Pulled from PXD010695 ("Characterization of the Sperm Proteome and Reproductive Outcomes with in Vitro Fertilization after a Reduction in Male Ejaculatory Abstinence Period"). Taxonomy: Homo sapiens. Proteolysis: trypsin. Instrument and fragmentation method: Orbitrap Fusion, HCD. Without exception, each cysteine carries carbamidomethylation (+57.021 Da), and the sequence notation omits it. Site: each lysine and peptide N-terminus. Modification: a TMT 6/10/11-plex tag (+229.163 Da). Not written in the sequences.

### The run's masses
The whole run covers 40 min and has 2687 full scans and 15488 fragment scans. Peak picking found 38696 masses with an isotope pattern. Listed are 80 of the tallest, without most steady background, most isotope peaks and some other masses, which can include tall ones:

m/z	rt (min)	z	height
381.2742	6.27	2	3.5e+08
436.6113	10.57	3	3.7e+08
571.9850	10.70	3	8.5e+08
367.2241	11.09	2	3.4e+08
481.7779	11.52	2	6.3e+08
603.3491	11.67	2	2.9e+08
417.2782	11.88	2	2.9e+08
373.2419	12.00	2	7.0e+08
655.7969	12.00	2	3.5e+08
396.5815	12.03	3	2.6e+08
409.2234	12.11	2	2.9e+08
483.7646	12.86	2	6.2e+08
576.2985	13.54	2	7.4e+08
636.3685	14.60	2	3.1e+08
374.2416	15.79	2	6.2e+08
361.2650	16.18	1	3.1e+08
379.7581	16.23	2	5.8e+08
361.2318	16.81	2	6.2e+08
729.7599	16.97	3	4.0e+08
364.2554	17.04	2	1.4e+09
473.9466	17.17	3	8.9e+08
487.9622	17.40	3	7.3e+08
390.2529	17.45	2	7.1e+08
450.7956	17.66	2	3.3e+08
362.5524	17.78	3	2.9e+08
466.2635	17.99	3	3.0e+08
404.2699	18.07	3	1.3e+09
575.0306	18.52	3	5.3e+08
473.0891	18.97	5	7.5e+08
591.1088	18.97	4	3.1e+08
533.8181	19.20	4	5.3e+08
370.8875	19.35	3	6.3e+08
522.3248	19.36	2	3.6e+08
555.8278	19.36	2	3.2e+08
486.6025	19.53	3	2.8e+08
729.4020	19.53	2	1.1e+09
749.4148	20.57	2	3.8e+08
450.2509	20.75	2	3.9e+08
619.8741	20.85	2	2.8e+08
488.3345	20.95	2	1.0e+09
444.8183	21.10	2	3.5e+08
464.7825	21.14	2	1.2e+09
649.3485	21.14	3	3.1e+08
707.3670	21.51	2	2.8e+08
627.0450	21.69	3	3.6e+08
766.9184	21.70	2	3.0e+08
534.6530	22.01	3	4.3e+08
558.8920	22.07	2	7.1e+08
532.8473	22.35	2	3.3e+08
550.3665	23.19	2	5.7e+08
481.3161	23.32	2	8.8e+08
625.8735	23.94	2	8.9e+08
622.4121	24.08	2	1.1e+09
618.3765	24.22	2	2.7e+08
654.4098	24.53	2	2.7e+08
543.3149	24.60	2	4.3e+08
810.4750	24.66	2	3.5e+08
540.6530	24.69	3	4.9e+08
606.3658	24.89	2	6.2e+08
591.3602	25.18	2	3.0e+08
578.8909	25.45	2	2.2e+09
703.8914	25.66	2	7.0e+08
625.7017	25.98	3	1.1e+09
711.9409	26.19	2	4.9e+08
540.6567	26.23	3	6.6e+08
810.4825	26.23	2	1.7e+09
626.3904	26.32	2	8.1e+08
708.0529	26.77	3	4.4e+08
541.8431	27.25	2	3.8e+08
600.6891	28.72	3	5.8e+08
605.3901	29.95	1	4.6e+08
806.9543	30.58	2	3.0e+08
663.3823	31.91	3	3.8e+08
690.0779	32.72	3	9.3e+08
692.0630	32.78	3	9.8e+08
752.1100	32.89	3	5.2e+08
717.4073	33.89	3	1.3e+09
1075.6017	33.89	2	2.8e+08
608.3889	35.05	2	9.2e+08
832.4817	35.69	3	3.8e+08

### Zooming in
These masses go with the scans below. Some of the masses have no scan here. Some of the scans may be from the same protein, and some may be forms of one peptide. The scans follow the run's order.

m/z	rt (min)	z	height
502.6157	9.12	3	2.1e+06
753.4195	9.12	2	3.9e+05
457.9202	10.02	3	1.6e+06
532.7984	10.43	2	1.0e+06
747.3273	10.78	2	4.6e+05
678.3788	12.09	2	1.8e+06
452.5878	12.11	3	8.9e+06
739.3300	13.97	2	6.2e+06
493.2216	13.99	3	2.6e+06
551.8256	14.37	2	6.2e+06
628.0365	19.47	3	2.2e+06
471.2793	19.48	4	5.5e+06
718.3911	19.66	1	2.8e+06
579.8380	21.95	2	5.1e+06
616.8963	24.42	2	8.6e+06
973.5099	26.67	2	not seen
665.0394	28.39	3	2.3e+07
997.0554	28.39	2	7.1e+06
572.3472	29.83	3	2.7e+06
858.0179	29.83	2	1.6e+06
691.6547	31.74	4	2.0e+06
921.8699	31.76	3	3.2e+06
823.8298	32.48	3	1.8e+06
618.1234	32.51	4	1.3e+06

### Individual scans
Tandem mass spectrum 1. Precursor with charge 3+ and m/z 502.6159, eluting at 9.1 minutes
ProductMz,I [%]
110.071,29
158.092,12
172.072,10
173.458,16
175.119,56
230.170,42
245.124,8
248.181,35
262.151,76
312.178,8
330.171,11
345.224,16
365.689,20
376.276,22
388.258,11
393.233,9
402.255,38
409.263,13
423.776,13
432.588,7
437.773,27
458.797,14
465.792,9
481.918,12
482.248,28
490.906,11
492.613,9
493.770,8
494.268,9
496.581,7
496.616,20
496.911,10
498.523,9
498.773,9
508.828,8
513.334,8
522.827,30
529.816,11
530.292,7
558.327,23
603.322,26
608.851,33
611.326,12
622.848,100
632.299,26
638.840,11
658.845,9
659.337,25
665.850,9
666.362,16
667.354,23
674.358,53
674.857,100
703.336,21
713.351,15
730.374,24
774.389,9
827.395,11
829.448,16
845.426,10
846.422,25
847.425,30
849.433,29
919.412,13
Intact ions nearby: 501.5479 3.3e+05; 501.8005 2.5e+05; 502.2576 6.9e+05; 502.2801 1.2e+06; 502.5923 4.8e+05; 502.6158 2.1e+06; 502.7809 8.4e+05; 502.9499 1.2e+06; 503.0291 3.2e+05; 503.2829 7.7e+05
Explained peaks:
| m/z | ion |
|---|---|
| 158.09 | y(1)-NH3 |
| 175.12 | y(1) |
| 230.17 | intact tag |
| 245.12 | y(2)-NH3 |
| 262.15 | y(2) |
| 402.26 | b(3)^2 |
| 437.77 | b(4)^2 |
| 496.62 | p-H2O^3 |
| 529.82 | b(6)^2 |
| 558.33 | b(7)^2 |
| 622.85 | b(8)^2 |
| 632.30 | y(6) |
| 666.36 | b(9)^2 |
| 703.34 | y(7) |
| 919.41 | y(9) |
Best hit: KSEAPSGESR
P(correct): 99%
Runners-up: -

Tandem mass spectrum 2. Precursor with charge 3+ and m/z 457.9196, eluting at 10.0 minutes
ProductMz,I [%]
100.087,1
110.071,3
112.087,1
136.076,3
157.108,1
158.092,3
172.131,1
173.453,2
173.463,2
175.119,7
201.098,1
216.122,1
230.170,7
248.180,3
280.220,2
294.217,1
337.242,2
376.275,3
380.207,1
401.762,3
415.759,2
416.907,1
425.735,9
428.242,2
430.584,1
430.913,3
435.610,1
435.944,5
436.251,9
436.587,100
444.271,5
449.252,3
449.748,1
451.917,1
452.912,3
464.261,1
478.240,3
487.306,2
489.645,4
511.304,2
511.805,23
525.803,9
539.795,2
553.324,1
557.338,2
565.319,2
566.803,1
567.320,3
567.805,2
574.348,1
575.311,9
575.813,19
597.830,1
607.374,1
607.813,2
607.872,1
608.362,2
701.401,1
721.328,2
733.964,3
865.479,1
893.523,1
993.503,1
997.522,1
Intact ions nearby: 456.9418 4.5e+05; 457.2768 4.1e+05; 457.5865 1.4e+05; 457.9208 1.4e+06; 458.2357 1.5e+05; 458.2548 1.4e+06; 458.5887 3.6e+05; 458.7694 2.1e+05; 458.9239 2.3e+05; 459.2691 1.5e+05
Explained peaks:
| m/z | ion |
|---|---|
| 112.09 | R-NH3 immonium |
| 136.08 | Y immonium |
| 157.11 | y(1)-H2O |
| 158.09 | y(1)-NH3 |
| 175.12 | y(1) |
| 230.17 | intact tag |
| 294.22 | b(1)^2 |
| 415.76 | b(3)^2 |
| 436.59 | p-CH4SO^3 |
| 444.27 | b(4)^2 |
| 451.92 | p-H2O^3 |
| 478.24 | y(4)-CH4SO |
| 525.80 | b(5)^2 |
| 721.33 | y(6)-CH4SO |
Best hit: KNEGYM[Oxidation]R
P(correct): 90%
Runners-up: -

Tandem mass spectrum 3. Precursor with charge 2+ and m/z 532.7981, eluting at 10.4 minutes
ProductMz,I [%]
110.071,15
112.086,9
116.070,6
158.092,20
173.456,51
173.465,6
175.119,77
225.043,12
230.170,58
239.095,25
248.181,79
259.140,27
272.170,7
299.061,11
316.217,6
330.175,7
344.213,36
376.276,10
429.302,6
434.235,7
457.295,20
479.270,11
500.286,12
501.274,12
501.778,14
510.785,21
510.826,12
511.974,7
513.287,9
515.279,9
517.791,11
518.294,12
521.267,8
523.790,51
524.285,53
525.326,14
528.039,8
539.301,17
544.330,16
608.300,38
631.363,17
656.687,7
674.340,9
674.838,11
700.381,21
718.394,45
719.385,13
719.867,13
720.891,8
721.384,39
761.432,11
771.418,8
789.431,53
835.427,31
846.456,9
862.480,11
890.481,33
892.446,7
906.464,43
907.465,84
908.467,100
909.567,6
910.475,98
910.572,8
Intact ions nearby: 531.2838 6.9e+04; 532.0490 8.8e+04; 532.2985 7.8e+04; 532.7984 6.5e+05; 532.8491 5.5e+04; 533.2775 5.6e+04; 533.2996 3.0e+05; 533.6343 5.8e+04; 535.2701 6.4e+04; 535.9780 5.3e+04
Explained peaks:
| m/z | ion |
|---|---|
| 112.09 | R-NH3 immonium |
| 158.09 | y(1)-NH3 |
| 175.12 | y(1) |
| 230.17 | intact tag |
| 259.14 | y(2)-NH3 |
| 316.22 | a(1) |
| 330.18 | y(3)-NH3 |
| 344.21 | b(1) |
| 429.30 | a(2) |
| 434.24 | y(4) |
| 457.30 | b(2) |
| 521.27 | y(5) |
| 523.79 | p-H2O^2 |
| 524.29 | p-NH3^2 |
| 544.33 | b(3) |
| 608.30 | y(6) |
| 631.36 | b(4) |
| 700.38 | b(5)-H2O |
| 718.39 | b(5) |
| 721.38 | y(7) |
| 761.43 | a(6) |
| 771.42 | b(6)-H2O |
| 789.43 | b(6) |
| 862.48 | a(7) |
| 890.48 | b(7) |
Best hit: NISSSATR
P(correct): 99%
Runners-up: -

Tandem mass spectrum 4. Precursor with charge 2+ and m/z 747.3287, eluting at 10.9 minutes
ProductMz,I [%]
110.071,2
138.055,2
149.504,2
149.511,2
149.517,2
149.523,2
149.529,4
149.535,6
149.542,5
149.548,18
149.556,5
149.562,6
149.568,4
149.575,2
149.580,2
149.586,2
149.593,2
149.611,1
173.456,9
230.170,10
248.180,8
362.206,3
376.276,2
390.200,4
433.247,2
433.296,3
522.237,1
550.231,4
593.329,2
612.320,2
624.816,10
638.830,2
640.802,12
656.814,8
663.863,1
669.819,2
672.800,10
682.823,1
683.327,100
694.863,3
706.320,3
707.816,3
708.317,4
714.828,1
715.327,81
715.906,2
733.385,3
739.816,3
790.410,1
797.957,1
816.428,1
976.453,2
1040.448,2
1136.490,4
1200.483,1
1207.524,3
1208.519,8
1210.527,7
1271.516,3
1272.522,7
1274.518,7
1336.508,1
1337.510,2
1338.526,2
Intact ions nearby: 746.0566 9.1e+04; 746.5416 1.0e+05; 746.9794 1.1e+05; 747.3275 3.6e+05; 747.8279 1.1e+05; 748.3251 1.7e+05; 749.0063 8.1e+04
Explained peaks:
| m/z | ion |
|---|---|
| 230.17 | intact tag |
| 362.21 | a(1) |
| 376.28 | y(1) |
| 390.20 | b(1) |
| 433.30 | y(2) |
| 522.24 | a(2) |
| 550.23 | b(2) |
| 593.33 | y(3) |
| 715.33 | p-CH4SO^2 |
| 733.39 | y(5)-CH4SO |
| 1040.45 | y(7)-CH4SO |
Best hit: CCM[Oxidation]GM[Oxidation]CGK
P(correct): 90%
Runners-up: -

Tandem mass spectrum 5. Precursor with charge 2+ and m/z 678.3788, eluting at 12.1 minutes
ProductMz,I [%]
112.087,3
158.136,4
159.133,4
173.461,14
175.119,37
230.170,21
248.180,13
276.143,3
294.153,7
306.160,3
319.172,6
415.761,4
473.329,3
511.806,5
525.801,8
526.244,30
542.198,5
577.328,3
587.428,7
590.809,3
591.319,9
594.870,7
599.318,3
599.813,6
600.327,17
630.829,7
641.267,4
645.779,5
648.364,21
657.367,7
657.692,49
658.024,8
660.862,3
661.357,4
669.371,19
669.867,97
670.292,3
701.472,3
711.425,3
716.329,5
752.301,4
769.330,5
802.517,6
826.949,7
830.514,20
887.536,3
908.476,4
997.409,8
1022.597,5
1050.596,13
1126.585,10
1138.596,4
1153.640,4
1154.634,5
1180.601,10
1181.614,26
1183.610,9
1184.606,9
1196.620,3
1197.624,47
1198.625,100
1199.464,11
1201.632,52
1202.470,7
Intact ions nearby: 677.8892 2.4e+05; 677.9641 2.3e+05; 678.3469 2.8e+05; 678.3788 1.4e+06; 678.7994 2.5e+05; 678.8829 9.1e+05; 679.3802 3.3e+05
Explained peaks:
| m/z | ion |
|---|---|
| 112.09 | R-NH3 immonium |
| 175.12 | y(1) |
| 230.17 | intact tag |
| 306.16 | y(2) |
| 525.80 | b(5)^2 |
| 526.24 | y(4) |
| 587.43 | b(1) |
| 591.32 | b(6)^2 |
| 669.37 | p-H2O^2 |
| 669.87 | p-NH3^2 |
| 701.47 | b(2) |
| 752.30 | y(6)-NH3 |
| 769.33 | y(6) |
| 802.52 | a(3) |
| 830.51 | b(3) |
| 887.54 | b(4) |
| 1022.60 | a(5) |
| 1050.60 | b(5) |
Best hit: KNEGYMR
P(correct): 99%
Runners-up: -

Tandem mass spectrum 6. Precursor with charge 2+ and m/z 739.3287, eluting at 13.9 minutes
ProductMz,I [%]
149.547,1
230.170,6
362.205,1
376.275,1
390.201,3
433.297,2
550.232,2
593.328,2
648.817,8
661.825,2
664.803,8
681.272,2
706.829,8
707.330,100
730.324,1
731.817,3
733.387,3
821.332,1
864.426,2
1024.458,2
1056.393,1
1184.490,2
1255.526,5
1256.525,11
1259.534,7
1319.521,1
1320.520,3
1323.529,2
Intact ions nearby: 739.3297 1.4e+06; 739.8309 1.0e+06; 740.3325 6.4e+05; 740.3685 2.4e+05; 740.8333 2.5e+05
Relative to scan 4, this peptide measures about 16.00 Da lighter. Recurring here: that scan's b(1), b(2), y(1), y(2) and y(3).
Explained peaks:
| m/z | ion |
|---|---|
| 230.17 | intact tag |
| 362.21 | a(1) |
| 376.28 | y(1) |
| 390.20 | b(1) |
| 433.30 | y(2) |
| 550.23 | b(2) |
| 593.33 | y(3) |
| 681.27 | b(3) |
| 707.33 | p-CH4SO^2 |
| 730.32 | p-H2O^2 |
| 733.39 | y(5)-CH4SO |
| 821.33 | b(5)-CH4SO |
| 864.43 | y(6)-CH4SO |
| 1024.46 | y(7)-CH4SO |
Best hit: CCMGM[Oxidation]CGK
P(correct): 85%
Runners-up: something else, probability 15%

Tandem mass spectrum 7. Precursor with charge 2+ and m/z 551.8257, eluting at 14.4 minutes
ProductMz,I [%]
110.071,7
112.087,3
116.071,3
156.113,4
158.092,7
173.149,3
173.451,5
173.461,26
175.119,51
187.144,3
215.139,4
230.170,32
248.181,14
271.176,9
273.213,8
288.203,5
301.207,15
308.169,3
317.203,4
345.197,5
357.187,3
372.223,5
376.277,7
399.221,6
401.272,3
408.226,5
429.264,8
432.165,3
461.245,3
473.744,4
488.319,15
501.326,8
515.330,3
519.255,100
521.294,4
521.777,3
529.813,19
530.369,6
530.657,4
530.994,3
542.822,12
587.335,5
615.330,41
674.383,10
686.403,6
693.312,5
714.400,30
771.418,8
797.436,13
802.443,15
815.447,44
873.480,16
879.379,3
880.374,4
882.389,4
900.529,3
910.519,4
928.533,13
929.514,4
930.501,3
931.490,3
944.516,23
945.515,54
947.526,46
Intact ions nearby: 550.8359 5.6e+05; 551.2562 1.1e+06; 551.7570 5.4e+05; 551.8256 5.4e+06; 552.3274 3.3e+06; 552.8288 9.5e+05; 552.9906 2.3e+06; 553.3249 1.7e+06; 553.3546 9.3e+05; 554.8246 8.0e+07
Explained peaks:
| m/z | ion |
|---|---|
| 112.09 | R-NH3 immonium |
| 158.09 | y(1)-NH3 |
| 175.12 | y(1) |
| 230.17 | intact tag |
| 271.18 | y(2)-NH3 |
| 273.21 | a(1) |
| 288.20 | y(2) |
| 301.21 | b(1) |
| 372.22 | y(3)-NH3 |
| 401.27 | a(2) |
| 429.26 | b(2) |
| 488.32 | y(4) |
| 542.82 | p-H2O^2 |
| 587.34 | a(4) |
| 615.33 | b(4) |
| 674.38 | y(6) |
| 686.40 | a(5) |
| 714.40 | b(5) |
| 797.44 | b(6)-H2O |
| 802.44 | y(7) |
| 815.45 | b(6) |
| 900.53 | a(7) |
| 910.52 | b(7)-H2O |
| 928.53 | b(7) |
Best hit: AQGEVTIR
P(correct): 99%
Runners-up: -

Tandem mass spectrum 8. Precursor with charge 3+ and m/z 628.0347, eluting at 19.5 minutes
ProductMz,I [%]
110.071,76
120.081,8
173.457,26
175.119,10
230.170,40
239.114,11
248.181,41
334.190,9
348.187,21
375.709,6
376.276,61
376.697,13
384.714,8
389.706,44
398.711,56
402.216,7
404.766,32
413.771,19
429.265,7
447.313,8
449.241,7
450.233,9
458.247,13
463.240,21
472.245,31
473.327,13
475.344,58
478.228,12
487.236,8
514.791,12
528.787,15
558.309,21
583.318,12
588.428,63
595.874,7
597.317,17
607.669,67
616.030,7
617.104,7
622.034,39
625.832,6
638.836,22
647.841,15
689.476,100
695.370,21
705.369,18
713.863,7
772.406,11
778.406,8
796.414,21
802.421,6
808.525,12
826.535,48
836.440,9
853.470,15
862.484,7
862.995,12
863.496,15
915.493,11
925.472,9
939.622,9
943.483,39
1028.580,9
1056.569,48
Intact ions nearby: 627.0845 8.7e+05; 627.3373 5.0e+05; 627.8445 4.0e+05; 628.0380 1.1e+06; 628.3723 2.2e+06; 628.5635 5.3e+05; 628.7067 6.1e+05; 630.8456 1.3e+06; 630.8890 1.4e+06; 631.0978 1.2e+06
Explained peaks:
| m/z | ion |
|---|---|
| 110.07 | H immonium |
| 120.08 | F immonium |
| 230.17 | intact tag |
| 239.11 | internal-HT |
| 348.19 | b(4)^2 |
| 376.28 | y(1) |
| 389.71 | b(5)-H2O^2 |
| 398.71 | b(5)^2 |
| 404.77 | y(5)-H2O^2 |
| 413.77 | y(5)^2 |
| 429.27 | b(2) |
| 463.24 | b(6)-H2O^2 |
| 472.25 | b(6)^2 |
| 475.34 | y(2) |
| 528.79 | b(7)^2 |
| 558.31 | b(3) |
| 588.43 | y(3) |
| 597.32 | b(8)^2 |
| 622.03 | p-H2O^3 |
| 638.84 | b(9)-H2O^2 |
| 647.84 | b(9)^2 |
| 689.48 | y(4) |
| 695.37 | b(4) |
| 778.41 | b(5)-H2O |
| 796.41 | b(5) |
| 808.53 | y(5)-H2O |
| 826.54 | y(5) |
| 915.49 | a(6) |
| 925.47 | b(6)-H2O |
| 939.62 | y(6) |
| 943.48 | b(6) |
| 1056.57 | b(7) |
Best hit: AQEHTFIHTIVK
P(correct): 99%
Runners-up: -

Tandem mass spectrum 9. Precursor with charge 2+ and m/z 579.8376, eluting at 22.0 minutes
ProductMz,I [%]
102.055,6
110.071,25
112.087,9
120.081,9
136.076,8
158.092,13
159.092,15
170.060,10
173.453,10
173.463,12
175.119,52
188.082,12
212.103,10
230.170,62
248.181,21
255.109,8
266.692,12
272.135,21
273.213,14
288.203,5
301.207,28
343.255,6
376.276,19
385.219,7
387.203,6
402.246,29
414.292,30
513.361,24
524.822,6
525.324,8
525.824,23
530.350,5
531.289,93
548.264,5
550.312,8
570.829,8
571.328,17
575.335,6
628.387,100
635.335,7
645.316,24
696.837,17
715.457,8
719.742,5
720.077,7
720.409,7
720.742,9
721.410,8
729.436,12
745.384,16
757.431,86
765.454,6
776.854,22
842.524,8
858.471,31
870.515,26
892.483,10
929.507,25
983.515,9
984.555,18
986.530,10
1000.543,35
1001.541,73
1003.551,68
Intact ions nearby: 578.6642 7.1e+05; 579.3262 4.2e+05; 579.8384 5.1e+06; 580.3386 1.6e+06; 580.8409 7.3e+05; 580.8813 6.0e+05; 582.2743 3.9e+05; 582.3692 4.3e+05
Explained peaks:
| m/z | ion |
|---|---|
| 102.06 | E immonium |
| 112.09 | R-NH3 immonium |
| 158.09 | y(1)-NH3 |
| 175.12 | y(1) |
| 230.17 | intact tag |
| 272.14 | y(2)-NH3 |
| 273.21 | a(1) |
| 301.21 | b(1) |
| 385.22 | y(3)-NH3 |
| 402.25 | y(3) |
| 414.29 | b(2) |
| 513.36 | b(3) |
| 531.29 | y(4) |
| 570.83 | p-H2O^2 |
| 571.33 | p-NH3^2 |
| 628.39 | b(4) |
| 729.44 | a(5) |
| 745.38 | y(6) |
| 757.43 | b(5) |
| 842.52 | a(6) |
| 858.47 | y(7) |
| 870.52 | b(6) |
| 984.56 | b(7) |
Best hit: ALVDELNR
P(correct): 99%
Runners-up: -

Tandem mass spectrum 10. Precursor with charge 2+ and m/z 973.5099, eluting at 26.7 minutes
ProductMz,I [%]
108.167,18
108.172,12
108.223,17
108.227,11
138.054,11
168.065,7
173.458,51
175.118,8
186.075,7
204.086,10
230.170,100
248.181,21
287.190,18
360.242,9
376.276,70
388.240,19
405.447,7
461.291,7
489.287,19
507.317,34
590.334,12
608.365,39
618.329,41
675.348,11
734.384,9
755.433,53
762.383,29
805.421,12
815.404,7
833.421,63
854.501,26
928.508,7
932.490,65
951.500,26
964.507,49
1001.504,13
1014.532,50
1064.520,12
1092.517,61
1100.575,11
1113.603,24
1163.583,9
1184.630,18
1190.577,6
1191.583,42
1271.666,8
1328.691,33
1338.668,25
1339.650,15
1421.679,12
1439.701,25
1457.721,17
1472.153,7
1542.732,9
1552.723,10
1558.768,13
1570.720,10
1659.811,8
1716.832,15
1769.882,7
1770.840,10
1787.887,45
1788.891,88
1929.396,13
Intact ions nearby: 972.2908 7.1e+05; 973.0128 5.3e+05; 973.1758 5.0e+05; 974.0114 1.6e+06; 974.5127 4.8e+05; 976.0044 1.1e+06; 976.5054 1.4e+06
Explained peaks:
| m/z | ion |
|---|---|
| 230.17 | intact tag |
| 287.19 | b(1) |
| 360.24 | a(2) |
| 376.28 | y(1) |
| 388.24 | b(2) |
| 461.29 | a(3) |
| 489.29 | b(3) |
| 507.32 | y(2) |
| 590.33 | a(4) |
| 608.37 | y(3) |
| 618.33 | b(4) |
| 675.35 | b(5) |
| 734.38 | a(6) |
| 755.43 | y(4) |
| 762.38 | b(6) |
| 805.42 | a(7) |
| 815.40 | b(7)-H2O |
| 833.42 | b(7) |
| 854.50 | y(5) |
| 932.49 | b(8) |
| 964.51 | p-H2O^2 |
| 1014.53 | y(6) |
| 1064.52 | a(9) |
| 1092.52 | b(9) |
| 1113.60 | y(7) |
| 1184.63 | y(8) |
| 1191.58 | b(10) |
| 1271.67 | y(9) |
| 1328.69 | y(10) |
| 1338.67 | b(11) |
| 1421.68 | b(12)-H2O |
| 1439.70 | b(12) |
| 1457.72 | y(11) |
| 1552.72 | b(13)-H2O |
| 1558.77 | y(12) |
| 1659.81 | y(13) |
Best hit: GTTEGSAVCVFTMK
P(correct): 99%
Runners-up: -

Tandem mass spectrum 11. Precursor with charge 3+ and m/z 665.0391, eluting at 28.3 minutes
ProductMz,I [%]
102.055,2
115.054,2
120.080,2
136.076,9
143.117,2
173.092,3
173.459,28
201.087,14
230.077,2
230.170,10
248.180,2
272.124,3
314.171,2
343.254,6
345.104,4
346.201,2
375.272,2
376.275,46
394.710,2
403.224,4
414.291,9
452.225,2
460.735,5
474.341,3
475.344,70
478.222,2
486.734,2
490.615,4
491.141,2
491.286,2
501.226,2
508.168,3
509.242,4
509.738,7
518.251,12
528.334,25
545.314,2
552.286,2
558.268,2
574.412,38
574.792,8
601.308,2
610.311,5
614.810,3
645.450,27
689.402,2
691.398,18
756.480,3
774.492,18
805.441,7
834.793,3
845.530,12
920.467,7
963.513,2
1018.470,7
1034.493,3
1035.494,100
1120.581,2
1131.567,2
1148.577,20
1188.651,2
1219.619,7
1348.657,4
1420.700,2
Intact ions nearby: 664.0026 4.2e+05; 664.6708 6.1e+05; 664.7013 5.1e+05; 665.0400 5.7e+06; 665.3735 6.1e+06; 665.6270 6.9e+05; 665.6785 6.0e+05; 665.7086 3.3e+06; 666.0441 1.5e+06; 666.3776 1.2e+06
Explained peaks:
| m/z | ion |
|---|---|
| 102.06 | E immonium |
| 136.08 | Y immonium |
| 173.09 | internal-AE-CO |
| 201.09 | internal-AE |
| 230.08 | internal-ND |
| 230.17 | intact tag |
| 272.12 | internal-AEA |
| 314.17 | internal-LAE |
| 343.25 | b(1) |
| 345.10 | internal-NDD |
| 376.28 | y(1) |
| 414.29 | b(2) |
| 475.34 | y(2) |
| 508.17 | internal-YNDD |
| 528.33 | b(3) |
| 574.41 | y(3) |
| 645.45 | y(4) |
| 691.40 | b(4) |
| 756.48 | y(5)-H2O |
| 774.49 | y(5) |
| 805.44 | b(5) |
| 845.53 | y(6) |
| 920.47 | b(6) |
| 1018.47 | b(7)-NH3 |
| 1035.49 | b(7) |
| 1120.58 | a(8) |
| 1148.58 | b(8) |
| 1219.62 | b(9) |
| 1348.66 | b(10) |
Best hit: LANYNDDLAEAVVK
P(correct): 99%
Runners-up: -

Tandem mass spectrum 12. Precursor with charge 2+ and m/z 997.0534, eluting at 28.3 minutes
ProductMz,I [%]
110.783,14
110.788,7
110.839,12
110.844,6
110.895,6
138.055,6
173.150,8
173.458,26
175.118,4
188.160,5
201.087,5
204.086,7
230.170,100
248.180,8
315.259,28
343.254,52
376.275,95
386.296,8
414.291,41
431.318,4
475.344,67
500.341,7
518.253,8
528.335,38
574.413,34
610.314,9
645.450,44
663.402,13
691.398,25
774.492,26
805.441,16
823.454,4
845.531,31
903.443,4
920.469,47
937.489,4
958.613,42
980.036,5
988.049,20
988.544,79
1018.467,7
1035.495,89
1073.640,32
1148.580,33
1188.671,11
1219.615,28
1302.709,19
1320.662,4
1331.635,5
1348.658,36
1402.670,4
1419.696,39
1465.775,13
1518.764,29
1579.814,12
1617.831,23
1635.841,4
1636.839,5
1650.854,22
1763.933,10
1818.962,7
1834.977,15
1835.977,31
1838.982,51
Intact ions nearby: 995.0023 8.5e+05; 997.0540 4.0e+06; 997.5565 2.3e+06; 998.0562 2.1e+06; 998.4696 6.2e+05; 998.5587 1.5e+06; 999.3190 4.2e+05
The same neutral mass as scan 11, in a different charge state and at about the same time. Shared peaks include that scan's b(9), b(10), y(1), y(2), y(3), y(4), y(5) and y(6).
Explained peaks:
| m/z | ion |
|---|---|
| 201.09 | internal-AE |
| 230.17 | intact tag |
| 315.26 | a(1) |
| 343.25 | b(1) |
| 376.28 | y(1) |
| 386.30 | a(2) |
| 414.29 | b(2) |
| 475.34 | y(2) |
| 500.34 | a(3) |
| 528.34 | b(3) |
| 574.41 | y(3) |
| 645.45 | y(4) |
| 663.40 | a(4) |
| 691.40 | b(4) |
| 774.49 | y(5) |
| 805.44 | b(5) |
| 845.53 | y(6) |
| 903.44 | b(6)-NH3 |
| 920.47 | b(6) |
| 958.61 | y(7) |
| 988.05 | p-H2O^2 |
| 988.54 | p-NH3^2 |
| 1018.47 | b(7)-NH3 |
| 1035.50 | b(7) |
| 1073.64 | y(8) |
| 1148.58 | b(8) |
| 1188.67 | y(9) |
| 1219.62 | b(9) |
| 1302.71 | y(10) |
| 1320.66 | a(10) |
| 1331.64 | b(10)-NH3 |
| 1348.66 | b(10) |
| 1402.67 | b(11)-NH3 |
| 1419.70 | b(11) |
| 1465.78 | y(11) |
| 1518.76 | b(12) |
| 1579.81 | y(12) |
| 1617.83 | b(13) |
| 1650.85 | y(13) |
Best hit: LANYNDDLAEAVVK
P(correct): 99%
Runners-up: -

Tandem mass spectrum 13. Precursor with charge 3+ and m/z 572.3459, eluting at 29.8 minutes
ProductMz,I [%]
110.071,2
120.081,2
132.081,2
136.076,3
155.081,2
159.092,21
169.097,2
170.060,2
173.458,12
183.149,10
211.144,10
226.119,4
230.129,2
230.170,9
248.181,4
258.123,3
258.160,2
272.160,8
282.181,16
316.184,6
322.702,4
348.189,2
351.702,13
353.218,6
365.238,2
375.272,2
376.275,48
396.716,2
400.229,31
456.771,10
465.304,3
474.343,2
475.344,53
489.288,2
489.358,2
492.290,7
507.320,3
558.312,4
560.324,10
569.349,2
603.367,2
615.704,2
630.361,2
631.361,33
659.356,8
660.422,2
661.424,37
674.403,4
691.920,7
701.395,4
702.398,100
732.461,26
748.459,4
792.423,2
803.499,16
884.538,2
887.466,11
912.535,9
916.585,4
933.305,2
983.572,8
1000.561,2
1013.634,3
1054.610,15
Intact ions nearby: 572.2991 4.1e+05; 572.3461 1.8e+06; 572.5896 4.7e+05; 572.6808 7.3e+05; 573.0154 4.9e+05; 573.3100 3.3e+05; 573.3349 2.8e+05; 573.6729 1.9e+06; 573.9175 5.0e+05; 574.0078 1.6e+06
Explained peaks:
| m/z | ion |
|---|---|
| 159.09 | W immonium |
| 169.10 | internal-AP |
| 183.15 | internal-PL-CO |
| 211.14 | internal-PL |
| 230.13 | internal-AW-CO |
| 230.17 | intact tag |
| 258.12 | internal-AW |
| 282.18 | internal-APL |
| 322.70 | y(3)-NH3^2 |
| 353.22 | internal-AAPL |
| 376.28 | y(1) |
| 475.34 | y(2) |
| 489.29 | b(3) |
| 507.32 | y(7)^2 |
| 560.32 | b(4) |
| 603.37 | a(5) |
| 631.36 | b(5) |
| 661.42 | y(3) |
| 674.40 | a(6) |
| 702.40 | b(6) |
| 732.46 | y(4) |
| 803.50 | y(5) |
| 884.54 | a(8) |
| 912.54 | b(8) |
| 916.59 | y(6) |
| 983.57 | b(9) |
| 1013.63 | y(7) |
| 1054.61 | b(10) |
Best hit: ASTAAAPLAAWVK
P(correct): 99%
Runners-up: -

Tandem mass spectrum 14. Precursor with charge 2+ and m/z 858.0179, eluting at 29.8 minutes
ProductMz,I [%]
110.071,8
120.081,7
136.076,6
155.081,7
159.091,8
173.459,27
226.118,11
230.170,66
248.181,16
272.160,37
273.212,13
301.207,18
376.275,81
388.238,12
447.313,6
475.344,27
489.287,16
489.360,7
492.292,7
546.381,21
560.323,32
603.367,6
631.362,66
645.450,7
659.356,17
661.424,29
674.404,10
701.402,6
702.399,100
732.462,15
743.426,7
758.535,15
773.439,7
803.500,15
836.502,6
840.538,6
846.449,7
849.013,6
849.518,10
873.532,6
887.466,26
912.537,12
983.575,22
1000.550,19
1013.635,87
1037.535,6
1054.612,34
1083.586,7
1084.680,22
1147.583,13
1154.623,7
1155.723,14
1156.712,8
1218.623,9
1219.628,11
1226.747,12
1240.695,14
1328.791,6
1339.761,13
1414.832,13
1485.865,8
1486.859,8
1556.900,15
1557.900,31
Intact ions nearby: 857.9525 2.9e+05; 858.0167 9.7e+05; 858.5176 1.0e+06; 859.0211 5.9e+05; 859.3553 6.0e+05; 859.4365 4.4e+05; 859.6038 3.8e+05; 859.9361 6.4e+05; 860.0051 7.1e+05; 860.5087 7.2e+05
The same neutral mass as scan 13, at another charge and at about the same time. The peaks in common include scan 13's b(9), b(10), y(1), y(2), y(3), y(4), y(5) and y(7).
Explained peaks:
| m/z | ion |
|---|---|
| 159.09 | W immonium |
| 230.17 | intact tag |
| 273.21 | a(1) |
| 301.21 | b(1) |
| 376.28 | y(1) |
| 388.24 | b(2) |
| 475.34 | y(2) |
| 489.29 | b(3) |
| 560.32 | b(4) |
| 603.37 | a(5) |
| 631.36 | b(5) |
| 661.42 | y(3) |
| 674.40 | a(6) |
| 702.40 | b(6) |
| 732.46 | y(4) |
| 803.50 | y(5) |
| 849.01 | p-H2O^2 |
| 849.52 | p-H2O^2+i |
| 912.54 | b(8) |
| 983.58 | b(9) |
| 1013.64 | y(7) |
| 1054.61 | b(10) |
| 1084.68 | y(8) |
| 1226.75 | y(10) |
| 1240.70 | b(11) |
| 1339.76 | b(12) |
| 1414.83 | y(12) |
Best hit: ASTAAAPLAAWVK
P(correct): 99%
Runners-up: -

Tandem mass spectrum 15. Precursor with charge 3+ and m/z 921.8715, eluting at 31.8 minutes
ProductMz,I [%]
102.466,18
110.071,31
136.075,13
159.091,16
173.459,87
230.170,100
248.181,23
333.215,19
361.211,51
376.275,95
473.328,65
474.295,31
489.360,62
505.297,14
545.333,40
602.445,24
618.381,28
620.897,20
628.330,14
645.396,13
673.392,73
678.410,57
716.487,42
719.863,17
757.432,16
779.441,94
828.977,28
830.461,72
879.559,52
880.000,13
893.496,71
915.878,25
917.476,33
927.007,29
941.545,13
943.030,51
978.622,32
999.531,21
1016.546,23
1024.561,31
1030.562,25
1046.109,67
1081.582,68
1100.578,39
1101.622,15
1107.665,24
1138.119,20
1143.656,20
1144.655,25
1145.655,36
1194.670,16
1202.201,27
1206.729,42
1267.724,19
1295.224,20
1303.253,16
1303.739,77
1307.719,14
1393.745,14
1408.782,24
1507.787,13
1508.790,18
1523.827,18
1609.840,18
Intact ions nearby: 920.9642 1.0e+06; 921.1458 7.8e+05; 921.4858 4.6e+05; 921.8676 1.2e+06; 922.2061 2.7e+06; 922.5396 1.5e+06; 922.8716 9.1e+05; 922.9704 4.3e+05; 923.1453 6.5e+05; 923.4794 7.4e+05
Explained peaks:
| m/z | ion |
|---|---|
| 136.08 | Y immonium |
| 230.17 | intact tag |
| 333.22 | a(1) |
| 361.21 | b(1) |
| 376.28 | y(1) |
| 474.30 | b(2) |
| 489.36 | y(2) |
| 545.33 | b(3) |
| 602.45 | y(3) |
| 620.90 | b(7)^2 |
| 645.40 | a(4) |
| 673.39 | b(4) |
| 678.41 | b(8)^2 |
| 716.49 | y(4) |
| 779.44 | b(10)^2 |
| 828.98 | b(11)^2 |
| 879.56 | y(5) |
| 893.50 | b(12)^2 |
| 943.03 | b(13)^2 |
| 978.62 | y(6) |
| 1024.56 | b(14)^2 |
| 1046.11 | y(14)^2 |
| 1081.58 | b(15)^2 |
| 1101.62 | y(15)-NH3^2 |
| 1107.67 | y(7) |
| 1138.12 | b(16)^2 |
| 1145.66 | y(16)^2 |
| 1194.67 | b(17)^2 |
| 1202.20 | y(17)^2 |
| 1206.73 | y(8) |
| 1303.74 | y(9)-H2O |
| 1408.78 | y(10) |
| 1523.83 | y(11) |
Best hit: MLAQPLKDSDVEVYNIIK
P(correct): 99%
Runners-up: -
Likely interfering peptide: FQLPDWHTNSYLLSTNAQLQR, 3+, precursor 921.15. Ions: b(2) 505.30, b(3) 618.38, b(5) 830.46, y(8) 917.48, b(6) 1016.55, y(9) 1030.56, y(10) 1143.66, y(12) 1393.75, y(13) 1507.79

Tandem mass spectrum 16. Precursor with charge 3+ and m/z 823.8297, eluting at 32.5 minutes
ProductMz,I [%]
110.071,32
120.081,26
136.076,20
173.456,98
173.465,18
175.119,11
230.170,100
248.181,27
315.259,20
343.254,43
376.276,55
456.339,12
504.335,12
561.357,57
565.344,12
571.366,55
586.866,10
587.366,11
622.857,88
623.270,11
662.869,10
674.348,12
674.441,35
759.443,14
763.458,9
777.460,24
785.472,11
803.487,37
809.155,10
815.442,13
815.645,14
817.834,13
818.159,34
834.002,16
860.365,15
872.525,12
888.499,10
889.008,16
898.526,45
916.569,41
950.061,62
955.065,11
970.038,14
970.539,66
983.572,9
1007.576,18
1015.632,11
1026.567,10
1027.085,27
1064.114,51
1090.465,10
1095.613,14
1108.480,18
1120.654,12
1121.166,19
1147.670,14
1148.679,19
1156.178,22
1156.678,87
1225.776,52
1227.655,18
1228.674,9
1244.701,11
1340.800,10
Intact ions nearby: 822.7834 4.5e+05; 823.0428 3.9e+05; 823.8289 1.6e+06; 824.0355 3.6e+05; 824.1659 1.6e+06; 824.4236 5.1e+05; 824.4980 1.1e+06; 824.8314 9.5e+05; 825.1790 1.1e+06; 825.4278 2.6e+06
Explained peaks:
| m/z | ion |
|---|---|
| 230.17 | intact tag |
| 315.26 | a(1) |
| 343.25 | b(1) |
| 376.28 | y(1) |
| 456.34 | b(2) |
| 504.34 | y(2) |
| 561.36 | y(3) |
| 565.34 | b(8)^2 |
| 571.37 | b(3) |
| 622.86 | b(9)^2 |
| 662.87 | b(10)-NH3^2 |
| 674.44 | y(4) |
| 759.44 | b(5) |
| 777.46 | b(12)^2 |
| 785.47 | y(5)-H2O |
| 803.49 | y(5) |
| 817.83 | p-H2O^3 |
| 818.16 | p-NH3^3 |
| 834.00 | b(13)^2 |
| 872.53 | b(6) |
| 898.53 | b(14)^2 |
| 916.57 | y(6) |
| 950.06 | y(15)^2 |
| 955.07 | b(15)^2 |
| 983.57 | b(16)^2 |
| 1007.58 | y(16)^2 |
| 1015.63 | y(7) |
| 1064.11 | y(17)^2 |
| 1225.78 | y(9) |
| 1244.70 | b(9) |
| 1340.80 | y(10) |
Best hit: IIDTSLTRDPLVIELGQK
P(correct): 99%
Runners-up: -

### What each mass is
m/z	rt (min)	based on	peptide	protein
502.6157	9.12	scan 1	KSEAPSGESR	EIF3CL (or a close relative)
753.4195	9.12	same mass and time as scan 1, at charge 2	KSEAPSGESR	EIF3CL (or a close relative)
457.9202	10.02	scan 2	KNEGYM[Oxidation]R	EIF3CL (or a close relative)
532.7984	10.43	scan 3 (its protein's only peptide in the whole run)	NISSSATR	UBQLNL (rests on one peptide)
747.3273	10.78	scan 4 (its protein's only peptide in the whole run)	CCM[Oxidation]GM[Oxidation]CGK	SLPI (rests on one peptide)
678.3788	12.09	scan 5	KNEGYMR	EIF3CL (or a close relative)
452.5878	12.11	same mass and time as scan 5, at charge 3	KNEGYMR	EIF3CL (or a close relative)
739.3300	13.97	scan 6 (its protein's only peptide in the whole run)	CCMGM[Oxidation]CGK	SLPI (rests on one peptide)
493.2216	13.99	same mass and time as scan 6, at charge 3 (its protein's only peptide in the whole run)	CCMGM[Oxidation]CGK	SLPI (rests on one peptide)
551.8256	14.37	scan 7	AQGEVTIR	DYNC2H1
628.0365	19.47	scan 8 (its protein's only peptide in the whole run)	AQEHTFIHTIVK	SEMA3D (rests on one peptide)
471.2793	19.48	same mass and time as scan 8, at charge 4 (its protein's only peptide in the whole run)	AQEHTFIHTIVK	SEMA3D (rests on one peptide)
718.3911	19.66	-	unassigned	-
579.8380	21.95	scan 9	ALVDELNR	DYNC2H1
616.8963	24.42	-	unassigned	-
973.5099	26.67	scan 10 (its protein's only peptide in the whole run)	GTTEGSAVCVFTMK	SEMA4B (rests on one peptide)
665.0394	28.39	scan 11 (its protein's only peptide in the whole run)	LANYNDDLAEAVVK	SPAG6 (rests on one peptide)
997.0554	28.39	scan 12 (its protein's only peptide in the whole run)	LANYNDDLAEAVVK	SPAG6 (rests on one peptide)
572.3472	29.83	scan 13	ASTAAAPLAAWVK	DYNC2H1
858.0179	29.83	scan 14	ASTAAAPLAAWVK	DYNC2H1
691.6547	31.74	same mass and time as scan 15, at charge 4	MLAQPLKDSDVEVYNIIK	SHMT1
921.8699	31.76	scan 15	MLAQPLKDSDVEVYNIIK	SHMT1
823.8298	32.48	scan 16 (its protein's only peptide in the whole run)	IIDTSLTRDPLVIELGQK	FKBP11 (rests on one peptide)
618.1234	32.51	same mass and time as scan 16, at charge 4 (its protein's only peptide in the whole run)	IIDTSLTRDPLVIELGQK	FKBP11 (rests on one peptide)

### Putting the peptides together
- Scans 1, 2 and 5: 2 peptides of Eukaryotic translation initiation factor 3 subunit C-like protein (EIF3CL, B5ME19). These scans cover residues 200-209 and 895-901 of its 914 residues. Each could also come from a close relative.
- Scans 7, 9, 13 and 14: 3 peptides of Cytoplasmic dynein 2 heavy chain 1 (DYNC2H1, Q8NCM8). These scans cover residues 1254-1261, 2909-2916 and 3082-3094 of its 4307 residues.